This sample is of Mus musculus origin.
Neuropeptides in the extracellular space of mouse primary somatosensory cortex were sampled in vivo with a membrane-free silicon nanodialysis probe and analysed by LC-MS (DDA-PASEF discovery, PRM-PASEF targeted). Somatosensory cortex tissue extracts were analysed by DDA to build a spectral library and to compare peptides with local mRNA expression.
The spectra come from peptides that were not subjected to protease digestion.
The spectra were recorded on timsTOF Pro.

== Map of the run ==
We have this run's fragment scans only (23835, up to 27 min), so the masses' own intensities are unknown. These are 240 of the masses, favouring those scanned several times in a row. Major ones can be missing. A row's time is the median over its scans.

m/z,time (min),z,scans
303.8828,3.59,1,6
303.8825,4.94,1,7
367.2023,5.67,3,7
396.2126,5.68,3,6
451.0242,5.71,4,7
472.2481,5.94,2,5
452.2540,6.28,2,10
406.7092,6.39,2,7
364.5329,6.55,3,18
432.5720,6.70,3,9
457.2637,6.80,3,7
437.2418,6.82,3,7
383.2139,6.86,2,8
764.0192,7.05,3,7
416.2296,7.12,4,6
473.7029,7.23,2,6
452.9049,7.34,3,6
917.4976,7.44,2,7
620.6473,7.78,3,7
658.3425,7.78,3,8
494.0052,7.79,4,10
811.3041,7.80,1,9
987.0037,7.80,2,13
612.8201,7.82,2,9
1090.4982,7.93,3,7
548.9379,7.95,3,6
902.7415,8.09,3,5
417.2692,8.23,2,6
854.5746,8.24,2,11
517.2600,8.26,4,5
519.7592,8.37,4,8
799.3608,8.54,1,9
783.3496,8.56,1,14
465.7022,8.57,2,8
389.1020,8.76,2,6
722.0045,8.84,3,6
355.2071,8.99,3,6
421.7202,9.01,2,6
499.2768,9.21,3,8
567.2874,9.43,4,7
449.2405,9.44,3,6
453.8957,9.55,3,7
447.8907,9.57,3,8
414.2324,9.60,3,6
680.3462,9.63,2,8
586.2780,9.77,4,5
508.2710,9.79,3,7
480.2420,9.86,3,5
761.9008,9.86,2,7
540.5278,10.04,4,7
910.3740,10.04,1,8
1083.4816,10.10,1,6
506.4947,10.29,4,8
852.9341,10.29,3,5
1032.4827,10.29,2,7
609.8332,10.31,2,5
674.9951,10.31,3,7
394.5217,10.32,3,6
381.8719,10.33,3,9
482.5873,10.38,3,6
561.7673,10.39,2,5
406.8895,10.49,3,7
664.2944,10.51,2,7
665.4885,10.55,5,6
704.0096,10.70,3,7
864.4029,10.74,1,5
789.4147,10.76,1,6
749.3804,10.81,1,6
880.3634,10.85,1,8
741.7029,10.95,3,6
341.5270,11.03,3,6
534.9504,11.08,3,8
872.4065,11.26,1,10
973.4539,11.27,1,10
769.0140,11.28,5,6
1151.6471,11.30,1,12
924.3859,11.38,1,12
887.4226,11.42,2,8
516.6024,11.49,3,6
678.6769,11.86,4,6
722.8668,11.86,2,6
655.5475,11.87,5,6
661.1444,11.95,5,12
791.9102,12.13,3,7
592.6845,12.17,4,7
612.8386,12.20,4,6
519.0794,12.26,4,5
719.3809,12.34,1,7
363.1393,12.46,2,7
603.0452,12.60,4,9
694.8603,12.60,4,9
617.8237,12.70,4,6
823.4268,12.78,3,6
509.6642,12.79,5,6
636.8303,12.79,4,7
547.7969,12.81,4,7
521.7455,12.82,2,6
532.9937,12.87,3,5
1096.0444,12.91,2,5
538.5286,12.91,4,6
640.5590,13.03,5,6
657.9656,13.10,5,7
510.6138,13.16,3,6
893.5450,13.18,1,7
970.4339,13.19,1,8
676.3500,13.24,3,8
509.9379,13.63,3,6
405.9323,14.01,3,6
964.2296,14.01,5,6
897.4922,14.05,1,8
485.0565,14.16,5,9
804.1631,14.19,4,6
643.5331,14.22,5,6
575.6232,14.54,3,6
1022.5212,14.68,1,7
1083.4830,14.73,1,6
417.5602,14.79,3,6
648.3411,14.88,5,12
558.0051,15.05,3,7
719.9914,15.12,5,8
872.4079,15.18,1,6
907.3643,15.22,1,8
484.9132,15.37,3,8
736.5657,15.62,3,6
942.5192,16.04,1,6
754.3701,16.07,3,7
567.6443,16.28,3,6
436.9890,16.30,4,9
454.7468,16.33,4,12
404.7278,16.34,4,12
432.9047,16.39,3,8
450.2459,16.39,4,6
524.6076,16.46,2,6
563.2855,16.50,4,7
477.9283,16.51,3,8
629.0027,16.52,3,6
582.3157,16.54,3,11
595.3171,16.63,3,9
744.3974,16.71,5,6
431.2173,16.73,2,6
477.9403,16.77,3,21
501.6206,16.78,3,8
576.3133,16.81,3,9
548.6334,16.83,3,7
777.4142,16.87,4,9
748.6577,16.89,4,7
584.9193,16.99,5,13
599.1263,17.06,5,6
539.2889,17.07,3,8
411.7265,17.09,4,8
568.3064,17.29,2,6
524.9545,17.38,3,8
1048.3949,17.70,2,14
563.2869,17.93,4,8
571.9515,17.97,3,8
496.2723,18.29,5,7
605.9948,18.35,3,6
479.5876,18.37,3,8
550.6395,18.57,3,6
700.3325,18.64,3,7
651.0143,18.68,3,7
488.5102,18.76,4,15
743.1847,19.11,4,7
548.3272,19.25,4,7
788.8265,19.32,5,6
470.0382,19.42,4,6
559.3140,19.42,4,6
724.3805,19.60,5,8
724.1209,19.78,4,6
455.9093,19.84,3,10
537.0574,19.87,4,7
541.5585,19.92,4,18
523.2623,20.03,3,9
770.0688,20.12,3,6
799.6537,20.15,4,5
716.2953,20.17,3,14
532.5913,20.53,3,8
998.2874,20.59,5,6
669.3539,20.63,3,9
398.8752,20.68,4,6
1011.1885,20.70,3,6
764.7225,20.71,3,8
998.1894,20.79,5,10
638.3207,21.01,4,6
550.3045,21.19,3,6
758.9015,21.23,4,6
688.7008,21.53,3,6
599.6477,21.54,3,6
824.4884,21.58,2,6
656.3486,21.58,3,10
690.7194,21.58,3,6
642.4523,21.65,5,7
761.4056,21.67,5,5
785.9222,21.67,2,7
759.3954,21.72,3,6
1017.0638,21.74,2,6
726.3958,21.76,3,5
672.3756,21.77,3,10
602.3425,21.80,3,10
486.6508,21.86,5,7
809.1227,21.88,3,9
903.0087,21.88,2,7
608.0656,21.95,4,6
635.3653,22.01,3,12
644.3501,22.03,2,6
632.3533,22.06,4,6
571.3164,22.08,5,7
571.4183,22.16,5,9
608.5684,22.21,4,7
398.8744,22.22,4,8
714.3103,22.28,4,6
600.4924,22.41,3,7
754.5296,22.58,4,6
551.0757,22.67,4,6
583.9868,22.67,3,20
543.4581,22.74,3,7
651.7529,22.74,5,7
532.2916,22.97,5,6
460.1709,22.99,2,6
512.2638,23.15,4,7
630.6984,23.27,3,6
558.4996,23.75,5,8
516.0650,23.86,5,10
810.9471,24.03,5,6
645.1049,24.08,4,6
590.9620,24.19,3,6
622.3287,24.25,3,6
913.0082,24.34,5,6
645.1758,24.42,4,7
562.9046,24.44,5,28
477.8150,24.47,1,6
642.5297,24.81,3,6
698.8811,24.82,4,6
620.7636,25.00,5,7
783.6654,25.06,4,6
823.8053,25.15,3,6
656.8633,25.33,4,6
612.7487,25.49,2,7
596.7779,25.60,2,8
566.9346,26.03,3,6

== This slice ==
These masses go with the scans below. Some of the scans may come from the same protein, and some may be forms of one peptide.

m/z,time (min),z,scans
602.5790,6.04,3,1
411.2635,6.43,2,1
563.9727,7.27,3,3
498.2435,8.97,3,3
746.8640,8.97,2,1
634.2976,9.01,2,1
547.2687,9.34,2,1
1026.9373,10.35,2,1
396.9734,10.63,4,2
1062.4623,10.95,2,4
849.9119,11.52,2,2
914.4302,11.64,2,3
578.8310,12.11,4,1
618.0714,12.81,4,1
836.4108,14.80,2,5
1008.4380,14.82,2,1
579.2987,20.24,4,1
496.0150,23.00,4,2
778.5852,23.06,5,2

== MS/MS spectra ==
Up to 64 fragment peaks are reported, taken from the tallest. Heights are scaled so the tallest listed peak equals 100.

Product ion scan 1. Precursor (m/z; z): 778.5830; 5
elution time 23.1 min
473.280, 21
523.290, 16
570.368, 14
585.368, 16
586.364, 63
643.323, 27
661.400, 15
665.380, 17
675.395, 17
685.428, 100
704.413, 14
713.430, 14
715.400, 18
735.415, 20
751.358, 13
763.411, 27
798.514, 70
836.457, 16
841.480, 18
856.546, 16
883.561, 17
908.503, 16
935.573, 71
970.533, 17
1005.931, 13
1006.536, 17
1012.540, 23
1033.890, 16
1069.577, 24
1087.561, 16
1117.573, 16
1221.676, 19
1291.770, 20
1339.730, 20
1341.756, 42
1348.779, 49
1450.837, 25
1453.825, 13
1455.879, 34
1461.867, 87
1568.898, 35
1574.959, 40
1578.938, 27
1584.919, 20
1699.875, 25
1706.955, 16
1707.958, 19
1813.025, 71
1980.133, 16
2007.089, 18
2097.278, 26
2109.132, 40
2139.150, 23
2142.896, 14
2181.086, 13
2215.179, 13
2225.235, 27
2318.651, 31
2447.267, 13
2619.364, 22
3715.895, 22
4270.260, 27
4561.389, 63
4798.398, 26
Ion assignments: nothing assigned
Peptide call: no reliable match

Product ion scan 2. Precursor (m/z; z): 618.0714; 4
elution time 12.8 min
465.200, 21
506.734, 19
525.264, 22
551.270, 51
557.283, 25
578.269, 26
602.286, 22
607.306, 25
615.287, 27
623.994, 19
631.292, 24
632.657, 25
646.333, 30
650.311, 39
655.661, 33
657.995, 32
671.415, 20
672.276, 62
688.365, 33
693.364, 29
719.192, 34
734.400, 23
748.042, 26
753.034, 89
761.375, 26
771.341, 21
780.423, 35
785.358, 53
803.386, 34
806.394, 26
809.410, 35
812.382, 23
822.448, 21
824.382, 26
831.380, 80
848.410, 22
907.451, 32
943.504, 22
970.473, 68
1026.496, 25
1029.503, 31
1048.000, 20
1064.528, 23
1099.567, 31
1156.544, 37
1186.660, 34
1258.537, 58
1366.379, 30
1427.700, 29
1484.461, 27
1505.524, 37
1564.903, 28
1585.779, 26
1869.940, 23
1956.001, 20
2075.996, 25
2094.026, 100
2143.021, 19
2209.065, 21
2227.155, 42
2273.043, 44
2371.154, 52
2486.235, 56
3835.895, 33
Ion assignments: nothing assigned
Peptide call: none found

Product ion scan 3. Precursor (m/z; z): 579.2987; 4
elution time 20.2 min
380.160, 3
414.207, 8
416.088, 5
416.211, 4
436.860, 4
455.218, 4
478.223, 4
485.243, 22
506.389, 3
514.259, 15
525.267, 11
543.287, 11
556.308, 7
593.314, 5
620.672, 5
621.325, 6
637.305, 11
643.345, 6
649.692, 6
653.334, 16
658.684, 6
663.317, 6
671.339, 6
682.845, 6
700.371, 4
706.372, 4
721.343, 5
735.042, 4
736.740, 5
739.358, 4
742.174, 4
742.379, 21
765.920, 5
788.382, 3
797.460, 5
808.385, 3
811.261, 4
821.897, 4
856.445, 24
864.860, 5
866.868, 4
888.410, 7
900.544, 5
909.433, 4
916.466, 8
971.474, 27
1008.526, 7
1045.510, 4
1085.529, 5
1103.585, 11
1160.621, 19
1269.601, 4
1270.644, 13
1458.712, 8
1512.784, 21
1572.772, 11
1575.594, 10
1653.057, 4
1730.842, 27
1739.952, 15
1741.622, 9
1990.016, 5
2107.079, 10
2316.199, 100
Ion assignments: 856.445 y6, 971.474 y7, 1270.644 y9, 1572.772 y12, 1730.842 y14, 414.207 b4, 485.243 b5, 671.339 b7, 742.379 b8, 916.466 b10, 1458.712 b14, 653.334 b7-H2O, 514.259 b11-NH3++, 721.343 b14-NH3++, 643.345 a7, 543.287 internal KWLD
Peptide call: [+42.0106]-AGRSAVSASSKWLDGFRKWY
Confidence in the match: 90%
Protein: Cytochrome b-c1 complex subunit 7 (Uqcrb, Q9D855)

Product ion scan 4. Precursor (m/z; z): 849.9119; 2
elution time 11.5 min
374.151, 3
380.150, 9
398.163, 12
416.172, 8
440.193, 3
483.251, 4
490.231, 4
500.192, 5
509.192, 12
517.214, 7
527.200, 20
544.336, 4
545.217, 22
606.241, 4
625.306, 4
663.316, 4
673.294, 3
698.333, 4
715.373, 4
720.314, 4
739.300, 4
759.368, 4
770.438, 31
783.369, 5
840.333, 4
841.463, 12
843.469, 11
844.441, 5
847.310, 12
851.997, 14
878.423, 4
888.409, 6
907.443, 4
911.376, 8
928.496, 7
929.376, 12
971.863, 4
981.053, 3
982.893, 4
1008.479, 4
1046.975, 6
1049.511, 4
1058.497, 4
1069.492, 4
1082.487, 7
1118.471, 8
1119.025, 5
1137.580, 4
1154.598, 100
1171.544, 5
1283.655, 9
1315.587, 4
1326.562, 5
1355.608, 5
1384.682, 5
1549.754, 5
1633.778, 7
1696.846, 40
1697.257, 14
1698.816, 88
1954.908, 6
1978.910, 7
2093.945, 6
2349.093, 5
Ion assignments: 544.336 y5, 770.438 y7, 841.463 y8, 928.496 y9, 1154.598 y11, 1283.655 y12, 1384.682 y13, 416.172 b4, 545.217 b5, 929.376 b9, 1326.562 b13, 1137.580 y11-NH3, 398.163 b4-H2O, 527.200 b5-H2O, 840.333 b8-H2O, 911.376 b9-H2O
Peptide call: EGQTEPESAPENGILK
Confidence in the match: 99%
Protein: cAMP-regulated phosphoprotein 21 (Arpp21, Q9DCB4)

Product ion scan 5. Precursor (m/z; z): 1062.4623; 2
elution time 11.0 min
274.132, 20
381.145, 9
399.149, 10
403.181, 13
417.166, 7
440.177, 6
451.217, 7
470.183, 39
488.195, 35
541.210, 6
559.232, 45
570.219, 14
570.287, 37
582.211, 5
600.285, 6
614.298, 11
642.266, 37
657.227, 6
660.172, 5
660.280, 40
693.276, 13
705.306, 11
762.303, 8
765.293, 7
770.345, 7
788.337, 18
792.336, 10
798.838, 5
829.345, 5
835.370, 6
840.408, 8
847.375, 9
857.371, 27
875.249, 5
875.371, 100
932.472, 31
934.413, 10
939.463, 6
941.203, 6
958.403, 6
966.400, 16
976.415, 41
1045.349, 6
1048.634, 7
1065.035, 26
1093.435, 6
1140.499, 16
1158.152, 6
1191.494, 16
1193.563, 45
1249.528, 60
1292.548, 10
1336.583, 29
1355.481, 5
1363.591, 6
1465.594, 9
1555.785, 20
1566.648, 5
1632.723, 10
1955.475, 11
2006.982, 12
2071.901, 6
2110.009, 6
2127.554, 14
Ion assignments: 403.181 y4, 705.306 y8, 792.336 y9, 966.400 y11, 1336.583 y15, 417.166 b4, 488.195 b5, 559.232 b6, 660.280 b7, 788.337 b8, 875.371 b9, 399.149 b4-H2O, 470.183 b5-H2O, 642.266 b7-H2O, 857.371 b9-H2O, 1140.499 b12-H2O, 847.375 a9
Peptide call: [+42.0106]-AESSAATQSPSVSSSSSGAEPSA
Confidence in the match: 90%
Protein: Reticulon-3 (Rtn3, Q9ES97)

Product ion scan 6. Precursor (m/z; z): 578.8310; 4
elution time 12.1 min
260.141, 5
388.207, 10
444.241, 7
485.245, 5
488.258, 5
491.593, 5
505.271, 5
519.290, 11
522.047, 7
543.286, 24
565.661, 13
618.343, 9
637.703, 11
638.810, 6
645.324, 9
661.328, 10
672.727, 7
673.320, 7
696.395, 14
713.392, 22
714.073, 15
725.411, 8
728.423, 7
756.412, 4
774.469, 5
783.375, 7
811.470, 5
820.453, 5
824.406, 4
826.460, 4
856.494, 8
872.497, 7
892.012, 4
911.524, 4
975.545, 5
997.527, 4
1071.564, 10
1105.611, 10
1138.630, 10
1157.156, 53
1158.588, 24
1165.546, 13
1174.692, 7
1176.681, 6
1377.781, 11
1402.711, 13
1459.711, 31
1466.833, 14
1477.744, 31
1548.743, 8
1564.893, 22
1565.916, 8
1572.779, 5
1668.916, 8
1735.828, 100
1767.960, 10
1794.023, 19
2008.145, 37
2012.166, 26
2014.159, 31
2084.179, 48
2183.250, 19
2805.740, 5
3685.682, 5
Ion assignments: 260.141 y5++, 618.343 y6, 975.545 y9, 1174.692 y11, 2084.179 y19, 2183.250 y20, 728.423 y20+++, 1138.630 b10, 565.661 b15+++, 1794.023 b16, 713.392 b19+++, 856.494 y8-H2O
Peptide call: [+42.0106]-SVAGLKKQFHKATQKVSEKVG
Confidence in the match: 90%
Protein: Endophilin-A1 (Sh3gl2, Q62420)

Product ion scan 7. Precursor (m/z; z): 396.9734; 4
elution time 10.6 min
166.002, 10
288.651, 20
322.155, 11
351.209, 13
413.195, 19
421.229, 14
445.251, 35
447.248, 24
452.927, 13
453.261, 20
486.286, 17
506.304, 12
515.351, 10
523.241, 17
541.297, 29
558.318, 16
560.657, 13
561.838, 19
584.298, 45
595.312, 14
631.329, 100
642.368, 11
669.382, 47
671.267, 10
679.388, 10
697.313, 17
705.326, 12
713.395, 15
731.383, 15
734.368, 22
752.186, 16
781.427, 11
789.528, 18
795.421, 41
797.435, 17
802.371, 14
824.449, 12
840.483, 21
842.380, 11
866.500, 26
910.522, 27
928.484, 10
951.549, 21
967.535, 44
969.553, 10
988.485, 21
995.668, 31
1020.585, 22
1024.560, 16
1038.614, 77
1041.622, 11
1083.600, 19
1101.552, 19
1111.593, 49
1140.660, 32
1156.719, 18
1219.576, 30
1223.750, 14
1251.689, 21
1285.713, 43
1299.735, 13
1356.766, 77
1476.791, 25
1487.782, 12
Ion assignments: 447.248 y4, 731.383 y6, 558.318 y9++, 1285.713 y11, 1356.766 y12, 452.927 y12+++, 669.382 b12++, 453.261 y12+++ M+1
Peptide call: [+42.0106]-SVAGLKKQFHKATQ
Confidence in the match: 85%
Competing matches: something unlisted (prob. 15%)
Protein: Endophilin-A1 (Sh3gl2, Q62420)

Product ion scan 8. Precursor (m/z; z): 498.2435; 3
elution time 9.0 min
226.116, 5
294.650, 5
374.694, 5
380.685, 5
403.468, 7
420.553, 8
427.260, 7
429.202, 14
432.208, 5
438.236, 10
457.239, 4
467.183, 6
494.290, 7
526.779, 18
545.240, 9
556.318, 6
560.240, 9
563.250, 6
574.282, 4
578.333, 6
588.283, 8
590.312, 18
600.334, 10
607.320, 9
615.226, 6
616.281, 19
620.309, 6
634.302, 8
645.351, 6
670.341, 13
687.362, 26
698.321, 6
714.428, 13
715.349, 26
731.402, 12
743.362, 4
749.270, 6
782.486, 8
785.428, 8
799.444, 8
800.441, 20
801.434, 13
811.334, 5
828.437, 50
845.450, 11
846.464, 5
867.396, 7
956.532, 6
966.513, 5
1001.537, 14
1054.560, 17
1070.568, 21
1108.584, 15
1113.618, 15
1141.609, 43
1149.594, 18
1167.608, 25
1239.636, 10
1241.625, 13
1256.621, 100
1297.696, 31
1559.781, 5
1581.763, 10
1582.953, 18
Ion assignments: 545.240 b4, 616.281 b5, 715.349 b6, 828.437 b7, 956.532 b8, 1070.568 b9, 1141.609 b10, 1256.621 b11, 380.685 y7-H2O++, 698.321 b6-NH3, 526.779 b9-H2O++, 1239.636 b11-NH3, 620.309 b11-NH3++, 588.283 a5, 800.441 a7, 427.260 internal IKNA, 429.202 internal KNAD
Peptide call: [+42.0106]-CDRKAVIKNADMS
Confidence in the match: 98%
Protein: Dynein light chain 1, cytoplasmic (Dynll1, P63168)

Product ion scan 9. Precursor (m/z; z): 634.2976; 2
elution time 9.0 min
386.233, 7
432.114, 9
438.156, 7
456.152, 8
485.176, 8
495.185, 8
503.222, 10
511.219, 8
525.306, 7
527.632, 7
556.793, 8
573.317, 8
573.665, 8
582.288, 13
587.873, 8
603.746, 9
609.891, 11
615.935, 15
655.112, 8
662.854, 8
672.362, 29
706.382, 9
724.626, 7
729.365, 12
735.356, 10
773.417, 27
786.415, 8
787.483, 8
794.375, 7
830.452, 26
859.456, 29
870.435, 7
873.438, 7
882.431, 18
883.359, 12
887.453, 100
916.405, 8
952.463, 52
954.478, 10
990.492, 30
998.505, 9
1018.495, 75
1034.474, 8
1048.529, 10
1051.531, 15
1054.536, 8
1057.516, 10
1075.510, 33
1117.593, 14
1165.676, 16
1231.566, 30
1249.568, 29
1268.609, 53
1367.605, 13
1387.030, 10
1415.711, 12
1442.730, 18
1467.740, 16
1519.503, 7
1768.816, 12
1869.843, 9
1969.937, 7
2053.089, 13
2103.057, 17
Ion assignments: 495.185 y6, 672.362 b6, 773.417 b7, 830.452 b8, 887.453 b9, 1018.495 b10, 1075.510 b11, 525.306 b5-H2O, 870.435 b9-NH3, 1057.516 b11-H2O, 859.456 a9
Peptide call: VRLSSETGGMGSS
Confidence in the match: 99%
Protein: Poly(rC)-binding protein 2 (Pcbp2, Q61990)

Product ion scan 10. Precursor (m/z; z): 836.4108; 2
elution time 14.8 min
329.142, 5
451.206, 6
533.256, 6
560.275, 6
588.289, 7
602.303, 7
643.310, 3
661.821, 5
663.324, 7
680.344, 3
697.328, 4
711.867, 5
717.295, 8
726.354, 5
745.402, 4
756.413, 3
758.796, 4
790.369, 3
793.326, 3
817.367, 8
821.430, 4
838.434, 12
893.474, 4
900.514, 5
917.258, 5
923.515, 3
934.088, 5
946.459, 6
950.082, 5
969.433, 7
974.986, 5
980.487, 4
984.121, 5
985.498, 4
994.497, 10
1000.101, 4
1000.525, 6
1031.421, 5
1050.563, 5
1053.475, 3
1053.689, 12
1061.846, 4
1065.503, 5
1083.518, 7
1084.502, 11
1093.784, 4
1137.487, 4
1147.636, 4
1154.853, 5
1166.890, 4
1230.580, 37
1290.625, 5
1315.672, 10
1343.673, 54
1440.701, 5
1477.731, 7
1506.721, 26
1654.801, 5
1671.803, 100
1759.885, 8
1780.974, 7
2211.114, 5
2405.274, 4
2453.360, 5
Ion assignments: 329.142 y2, 726.354 y5, 661.821 y10++, 588.289 b5, 946.459 b8, 1083.518 b9, 1230.580 b10, 1343.673 b11, 1506.721 b12, 602.303 y9-H2O++, 1065.503 b9-H2O, 533.256 b9-H2O++, 663.324 b11-H2O++, 560.275 a5, 1315.672 a11, 1671.803 parent
Peptide call: SYVTHETKHFIYF
Confidence in the match: 95%
Protein: Dynein light chain 1, cytoplasmic (Dynll1, P63168) (or a close relative)

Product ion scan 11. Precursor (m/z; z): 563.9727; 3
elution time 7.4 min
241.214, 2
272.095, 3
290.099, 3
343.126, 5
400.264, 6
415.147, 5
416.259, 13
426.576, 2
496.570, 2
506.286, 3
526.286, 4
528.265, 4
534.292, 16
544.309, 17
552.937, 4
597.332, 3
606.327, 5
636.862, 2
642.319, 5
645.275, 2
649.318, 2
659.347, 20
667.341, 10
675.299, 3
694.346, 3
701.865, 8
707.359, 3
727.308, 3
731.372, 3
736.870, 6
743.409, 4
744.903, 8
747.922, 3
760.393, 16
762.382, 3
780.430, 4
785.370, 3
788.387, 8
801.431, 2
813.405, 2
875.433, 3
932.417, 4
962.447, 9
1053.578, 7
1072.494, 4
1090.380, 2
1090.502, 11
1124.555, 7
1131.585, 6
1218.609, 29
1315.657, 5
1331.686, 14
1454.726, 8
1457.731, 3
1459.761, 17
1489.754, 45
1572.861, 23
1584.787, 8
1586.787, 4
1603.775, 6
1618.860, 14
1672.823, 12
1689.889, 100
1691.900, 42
Ion assignments: nothing assigned
Peptide call: unknown

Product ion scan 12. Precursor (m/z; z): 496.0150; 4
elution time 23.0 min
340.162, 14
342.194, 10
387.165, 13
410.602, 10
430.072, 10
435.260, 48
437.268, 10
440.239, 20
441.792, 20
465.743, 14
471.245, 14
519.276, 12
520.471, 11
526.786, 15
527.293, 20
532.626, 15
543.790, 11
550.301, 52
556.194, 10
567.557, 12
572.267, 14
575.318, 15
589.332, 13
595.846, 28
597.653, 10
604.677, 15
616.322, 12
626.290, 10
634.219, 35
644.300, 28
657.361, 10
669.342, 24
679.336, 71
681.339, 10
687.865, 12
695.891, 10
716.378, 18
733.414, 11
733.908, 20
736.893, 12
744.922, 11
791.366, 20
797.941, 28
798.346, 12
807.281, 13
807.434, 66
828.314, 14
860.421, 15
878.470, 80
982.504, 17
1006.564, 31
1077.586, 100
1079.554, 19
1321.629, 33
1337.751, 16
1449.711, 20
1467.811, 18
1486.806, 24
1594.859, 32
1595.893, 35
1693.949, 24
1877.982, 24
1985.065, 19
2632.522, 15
Ion assignments: nothing assigned
Peptide call: no peptide assigned

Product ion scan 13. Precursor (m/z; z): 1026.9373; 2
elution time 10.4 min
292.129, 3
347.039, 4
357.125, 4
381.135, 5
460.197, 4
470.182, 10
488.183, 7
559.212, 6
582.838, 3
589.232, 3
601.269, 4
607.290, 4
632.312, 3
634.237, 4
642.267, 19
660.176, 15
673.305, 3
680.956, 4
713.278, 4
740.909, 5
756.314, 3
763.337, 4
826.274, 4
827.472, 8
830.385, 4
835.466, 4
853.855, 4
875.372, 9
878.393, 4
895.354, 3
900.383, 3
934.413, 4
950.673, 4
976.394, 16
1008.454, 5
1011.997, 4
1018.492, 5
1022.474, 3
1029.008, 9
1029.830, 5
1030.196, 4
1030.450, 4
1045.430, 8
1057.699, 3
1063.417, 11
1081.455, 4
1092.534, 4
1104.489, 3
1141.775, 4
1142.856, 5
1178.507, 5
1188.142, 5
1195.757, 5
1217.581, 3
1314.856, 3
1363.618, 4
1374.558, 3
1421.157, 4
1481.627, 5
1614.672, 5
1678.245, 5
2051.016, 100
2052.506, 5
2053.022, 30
Ion assignments: 460.197 y5, 895.354 y10, 1081.455 y12, 1178.507 y13, 875.372 b9, 470.182 b5-H2O, 642.267 b7-H2O
Peptide call: [+42.0106]-AESSAATQSPSVSSSSSGAEPS
Confidence in the match: 60%
Competing matches: something unlisted (prob. 40%)
Protein: Reticulon-3 (Rtn3, Q9ES97), if the peptide is right

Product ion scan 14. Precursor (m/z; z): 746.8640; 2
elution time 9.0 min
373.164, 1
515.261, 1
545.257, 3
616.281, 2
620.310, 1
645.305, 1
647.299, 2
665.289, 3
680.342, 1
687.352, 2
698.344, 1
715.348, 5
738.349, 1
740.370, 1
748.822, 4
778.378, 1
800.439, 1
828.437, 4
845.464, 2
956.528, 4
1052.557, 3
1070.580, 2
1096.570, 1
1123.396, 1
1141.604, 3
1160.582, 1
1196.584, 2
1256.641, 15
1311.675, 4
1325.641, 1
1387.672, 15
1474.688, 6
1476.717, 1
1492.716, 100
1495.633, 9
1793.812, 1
Same neutral mass as scan 8, at another charge and at about the same time. The peaks in common include scan 8's b5, b6, b7, b8, b9, b10 and b11.
Ion assignments: 665.289 y6, 778.378 y7, 545.257 b4, 616.281 b5, 715.348 b6, 828.437 b7, 956.528 b8, 1070.580 b9, 1141.604 b10, 1256.641 b11, 1387.672 b12, 1052.557 b9-H2O, 620.310 b11-NH3++, 800.439 a7, 738.349 parent-NH3++, 1492.716 parent
Peptide call: [+42.0106]-CDRKAVIKNADMS
Confidence in the match: 99%
Protein: Dynein light chain 1, cytoplasmic (Dynll1, P63168)

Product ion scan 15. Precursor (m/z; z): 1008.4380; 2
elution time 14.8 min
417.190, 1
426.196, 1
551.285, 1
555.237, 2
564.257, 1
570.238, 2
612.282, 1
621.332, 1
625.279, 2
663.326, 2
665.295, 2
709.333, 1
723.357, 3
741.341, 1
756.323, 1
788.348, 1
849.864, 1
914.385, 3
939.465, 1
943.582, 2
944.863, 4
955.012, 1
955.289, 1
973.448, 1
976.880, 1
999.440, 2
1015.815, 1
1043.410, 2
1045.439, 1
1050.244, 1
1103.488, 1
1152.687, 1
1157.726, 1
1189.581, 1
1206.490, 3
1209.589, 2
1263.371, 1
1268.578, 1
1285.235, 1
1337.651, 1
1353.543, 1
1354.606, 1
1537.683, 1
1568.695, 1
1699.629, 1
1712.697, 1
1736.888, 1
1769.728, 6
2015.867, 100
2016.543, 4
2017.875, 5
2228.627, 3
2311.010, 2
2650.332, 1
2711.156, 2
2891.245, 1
Ion assignments: 756.323 y6, 914.385 y8, 1043.410 y9, 1206.490 y10, 1353.543 y11, 741.341 y12++, 849.864 y15++, 1769.728 y16, 663.326 b7, 973.448 b9, 788.348 b15++, 999.440 parent-H2O++, 2015.867 parent
Peptide call: FVAGCGKFYEGTADEMYK
Confidence in the match: 90%
Protein: Hydroxyacylglutathione hydrolase, mitochondrial (Hagh, Q99KB8)

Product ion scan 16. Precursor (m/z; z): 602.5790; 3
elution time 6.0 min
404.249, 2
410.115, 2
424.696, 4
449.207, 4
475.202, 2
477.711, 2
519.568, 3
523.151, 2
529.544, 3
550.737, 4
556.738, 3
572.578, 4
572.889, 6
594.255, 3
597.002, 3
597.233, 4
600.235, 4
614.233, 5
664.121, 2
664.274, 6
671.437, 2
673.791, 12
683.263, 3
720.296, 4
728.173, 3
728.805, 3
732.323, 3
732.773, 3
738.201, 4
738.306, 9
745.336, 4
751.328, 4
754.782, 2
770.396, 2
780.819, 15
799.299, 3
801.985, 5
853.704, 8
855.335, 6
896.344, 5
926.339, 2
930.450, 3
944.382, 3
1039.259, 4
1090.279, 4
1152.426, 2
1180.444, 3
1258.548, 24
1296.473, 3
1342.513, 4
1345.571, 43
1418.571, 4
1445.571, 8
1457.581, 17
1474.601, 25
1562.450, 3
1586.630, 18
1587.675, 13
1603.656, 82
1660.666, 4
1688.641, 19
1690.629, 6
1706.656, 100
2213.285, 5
Ion assignments: 944.382 y9, 550.737 y10++, 1258.548 y12, 1345.571 y13, 1474.601 y14, 1603.656 y15, 1706.656 y16, 475.202 b9++, 597.233 y5-NH3, 664.274 y13-H2O++, 1457.581 y14-NH3, 728.805 y14-H2O++, 1586.630 y15-NH3, 1688.641 y16-H2O
Peptide call: VCEESSARSGGESHQDQ
Confidence in the match: 99%
Protein: cAMP-regulated phosphoprotein 21 (Arpp21, Q9DCB4)

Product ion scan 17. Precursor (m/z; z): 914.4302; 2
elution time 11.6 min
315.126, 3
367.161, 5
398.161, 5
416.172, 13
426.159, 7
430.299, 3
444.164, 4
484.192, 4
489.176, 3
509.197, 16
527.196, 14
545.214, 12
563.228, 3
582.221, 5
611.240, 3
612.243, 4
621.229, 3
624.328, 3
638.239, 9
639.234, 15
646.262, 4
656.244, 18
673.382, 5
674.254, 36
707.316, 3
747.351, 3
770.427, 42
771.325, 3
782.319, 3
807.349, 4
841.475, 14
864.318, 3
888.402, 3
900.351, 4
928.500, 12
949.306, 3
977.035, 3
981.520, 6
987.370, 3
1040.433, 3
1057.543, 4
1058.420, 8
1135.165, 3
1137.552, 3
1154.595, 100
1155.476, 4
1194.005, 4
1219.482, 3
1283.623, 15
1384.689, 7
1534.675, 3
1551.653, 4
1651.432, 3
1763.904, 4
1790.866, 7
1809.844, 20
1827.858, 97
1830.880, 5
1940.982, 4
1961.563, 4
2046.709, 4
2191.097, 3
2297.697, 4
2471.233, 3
Compared with scan 4, the neutral mass is about 129.04 Da heavier. Shared peaks include that scan's y7, y8, y9, y11 and y13. Shifted by that mass: that scan's b4 to 545.214 (b5 here), b5 to 674.254 (b6 here), b9 to 1058.420 (b10 here), y5 to 673.382 (y6 here).
Ion assignments: 430.299 y4, 673.382 y6, 770.427 y7, 841.475 y8, 928.500 y9, 1057.543 y10, 1154.595 y11, 1283.623 y12, 1384.689 y13, 444.164 b4, 545.214 b5, 674.254 b6, 771.325 b7, 900.351 b8, 987.370 b9, 1058.420 b10, 1155.476 b11, 1137.552 y11-NH3, 426.159 b4-H2O, 527.196 b5-H2O, 656.244 b6-H2O, 1551.653 b15-NH3, 416.172 a4, 646.262 a6, 315.126 internal EGQ, 398.161 internal PENG, 624.328 internal PENGIL
Peptide call: EEGQTEPESAPENGILK
Confidence in the match: 99%
Protein: cAMP-regulated phosphoprotein 21 (Arpp21, Q9DCB4)

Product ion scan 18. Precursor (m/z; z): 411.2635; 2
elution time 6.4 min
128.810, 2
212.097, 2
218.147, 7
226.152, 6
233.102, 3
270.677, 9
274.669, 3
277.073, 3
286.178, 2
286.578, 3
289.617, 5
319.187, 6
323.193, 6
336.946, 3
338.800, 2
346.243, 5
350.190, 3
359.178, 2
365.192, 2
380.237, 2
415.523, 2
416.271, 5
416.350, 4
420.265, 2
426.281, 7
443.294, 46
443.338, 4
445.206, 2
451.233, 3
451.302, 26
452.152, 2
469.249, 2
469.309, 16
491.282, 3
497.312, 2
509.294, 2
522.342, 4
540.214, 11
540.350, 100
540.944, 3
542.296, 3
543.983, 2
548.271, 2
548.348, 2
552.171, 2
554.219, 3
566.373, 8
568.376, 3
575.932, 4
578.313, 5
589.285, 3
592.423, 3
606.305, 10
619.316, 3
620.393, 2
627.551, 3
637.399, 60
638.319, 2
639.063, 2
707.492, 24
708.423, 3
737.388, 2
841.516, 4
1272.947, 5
Ion assignments: 218.147 y2, 346.243 y3, 443.294 y4, 540.350 y5, 270.677 y5++, 637.399 y6, 226.152 internal PK, 451.302 internal PPKK, 548.348 internal PPPKK
Peptide call: LAPPPKKA
Confidence in the match: 95%
Protein: Astrocytic phosphoprotein PEA-15 (Pea15, Q62048)

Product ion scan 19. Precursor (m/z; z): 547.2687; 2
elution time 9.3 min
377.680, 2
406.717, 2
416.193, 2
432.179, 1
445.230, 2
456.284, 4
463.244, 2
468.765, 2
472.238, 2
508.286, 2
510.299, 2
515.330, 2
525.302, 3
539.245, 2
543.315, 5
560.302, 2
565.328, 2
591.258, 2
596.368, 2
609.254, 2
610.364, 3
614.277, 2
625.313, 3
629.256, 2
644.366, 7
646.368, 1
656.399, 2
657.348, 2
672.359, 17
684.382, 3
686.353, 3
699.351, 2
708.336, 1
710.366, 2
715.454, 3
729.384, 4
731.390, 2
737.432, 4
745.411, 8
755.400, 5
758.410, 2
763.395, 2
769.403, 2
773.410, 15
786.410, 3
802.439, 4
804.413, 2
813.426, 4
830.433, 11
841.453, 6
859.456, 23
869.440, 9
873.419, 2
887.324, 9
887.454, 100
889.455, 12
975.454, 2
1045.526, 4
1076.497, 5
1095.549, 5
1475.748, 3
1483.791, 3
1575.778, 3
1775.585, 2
Against scan 9, this peptide measures about 174.06 Da lighter. Shared peaks include that scan's b6, b7, b8 and b9.
Ion assignments: 456.284 b4, 543.315 b5, 672.359 b6, 773.410 b7, 830.433 b8, 887.454 b9, 525.302 b5-H2O, 755.400 b7-H2O, 813.426 b8-NH3, 406.717 b8-H2O++, 869.440 b9-H2O, 644.366 a6, 745.411 a7, 802.439 a8, 859.456 a9
Peptide call: VRLSSETGGMG
Confidence in the match: 99%
Protein: Poly(rC)-binding protein 2 (Pcbp2, Q61990)

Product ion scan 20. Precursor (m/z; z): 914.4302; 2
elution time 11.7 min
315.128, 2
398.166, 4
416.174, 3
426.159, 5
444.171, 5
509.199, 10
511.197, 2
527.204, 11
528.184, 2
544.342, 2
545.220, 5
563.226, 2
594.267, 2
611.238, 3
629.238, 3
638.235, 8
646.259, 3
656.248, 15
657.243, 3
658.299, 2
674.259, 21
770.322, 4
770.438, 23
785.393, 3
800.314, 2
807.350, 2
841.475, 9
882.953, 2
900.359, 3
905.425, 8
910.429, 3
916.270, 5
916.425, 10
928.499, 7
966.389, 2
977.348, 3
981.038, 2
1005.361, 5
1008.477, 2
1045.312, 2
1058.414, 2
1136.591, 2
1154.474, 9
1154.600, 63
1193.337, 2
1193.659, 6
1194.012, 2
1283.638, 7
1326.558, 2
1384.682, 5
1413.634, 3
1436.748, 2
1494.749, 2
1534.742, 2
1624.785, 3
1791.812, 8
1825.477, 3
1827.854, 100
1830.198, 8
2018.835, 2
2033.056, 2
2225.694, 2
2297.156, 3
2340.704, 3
Same precursor as scan 17 and at about the same time. The peaks in common include that scan's b8, b10, y7, y8, y9, y11, y12 and y13.
Ion assignments: 544.342 y5, 770.438 y7, 841.475 y8, 928.499 y9, 1154.600 y11, 1283.638 y12, 1384.682 y13, 785.393 y15++, 444.171 b4, 545.220 b5, 674.259 b6, 900.359 b8, 1058.414 b10, 1136.591 y11-H2O, 1494.749 y14-H2O, 426.159 b4-H2O, 527.204 b5-H2O, 528.184 b5-NH3, 656.248 b6-H2O, 657.243 b6-NH3, 416.174 a4, 905.425 parent-H2O++, 1827.854 parent, 315.128 internal EGQ, 398.166 internal PENG
Peptide call: EEGQTEPESAPENGILK
Confidence in the match: 99%
Protein: cAMP-regulated phosphoprotein 21 (Arpp21, Q9DCB4)

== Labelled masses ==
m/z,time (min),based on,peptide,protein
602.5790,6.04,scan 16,VCEESSARSGGESHQDQ,Arpp21
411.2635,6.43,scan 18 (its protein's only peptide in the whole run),LAPPPKKA,Pea15 (rests on one peptide)
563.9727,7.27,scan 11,unknown,-
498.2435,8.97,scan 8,[+42.0106]-CDRKAVIKNADMS,Dynll1
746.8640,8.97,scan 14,[+42.0106]-CDRKAVIKNADMS,Dynll1
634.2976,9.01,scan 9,VRLSSETGGMGSS,Pcbp2
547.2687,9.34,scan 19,VRLSSETGGMG,Pcbp2
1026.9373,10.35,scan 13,[+42.0106]-AESSAATQSPSVSSSSSGAEPS (uncertain),"Rtn3, if the peptide is right"
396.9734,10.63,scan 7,[+42.0106]-SVAGLKKQFHKATQ,Sh3gl2
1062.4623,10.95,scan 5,[+42.0106]-AESSAATQSPSVSSSSSGAEPSA,Rtn3
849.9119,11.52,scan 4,EGQTEPESAPENGILK,Arpp21
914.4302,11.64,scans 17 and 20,EEGQTEPESAPENGILK,Arpp21
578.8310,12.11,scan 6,[+42.0106]-SVAGLKKQFHKATQKVSEKVG,Sh3gl2
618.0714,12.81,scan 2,unknown,-
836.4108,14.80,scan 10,SYVTHETKHFIYF,Dynll1 (or a close relative)
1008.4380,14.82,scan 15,FVAGCGKFYEGTADEMYK,Hagh
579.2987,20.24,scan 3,[+42.0106]-AGRSAVSASSKWLDGFRKWY,Uqcrb
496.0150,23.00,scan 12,unknown,-
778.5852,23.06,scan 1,unknown,-

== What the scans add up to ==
- Scans 4, 16, 17 and 20: 3 peptides of cAMP-regulated phosphoprotein 21 (Arpp21, Q9DCB4). These scans cover residues 13-29 and 70-86 of its 807 residues.
- Scans 6 and 7: 2 peptides of Endophilin-A1 (Sh3gl2, Q62420). These scans cover residues 2-22 of its 352 residues.
- Scans 8, 10 and 14: 2 peptides of Dynein light chain 1, cytoplasmic (Dynll1, P63168). These scans cover residues 2-14 and 64-76 of its 89 residues. 1 of the peptides could also come from a close relative.
- Scans 9 and 19: 2 peptides of Poly(rC)-binding protein 2 (Pcbp2, Q61990). These scans cover residues 350-362 of its 362 residues.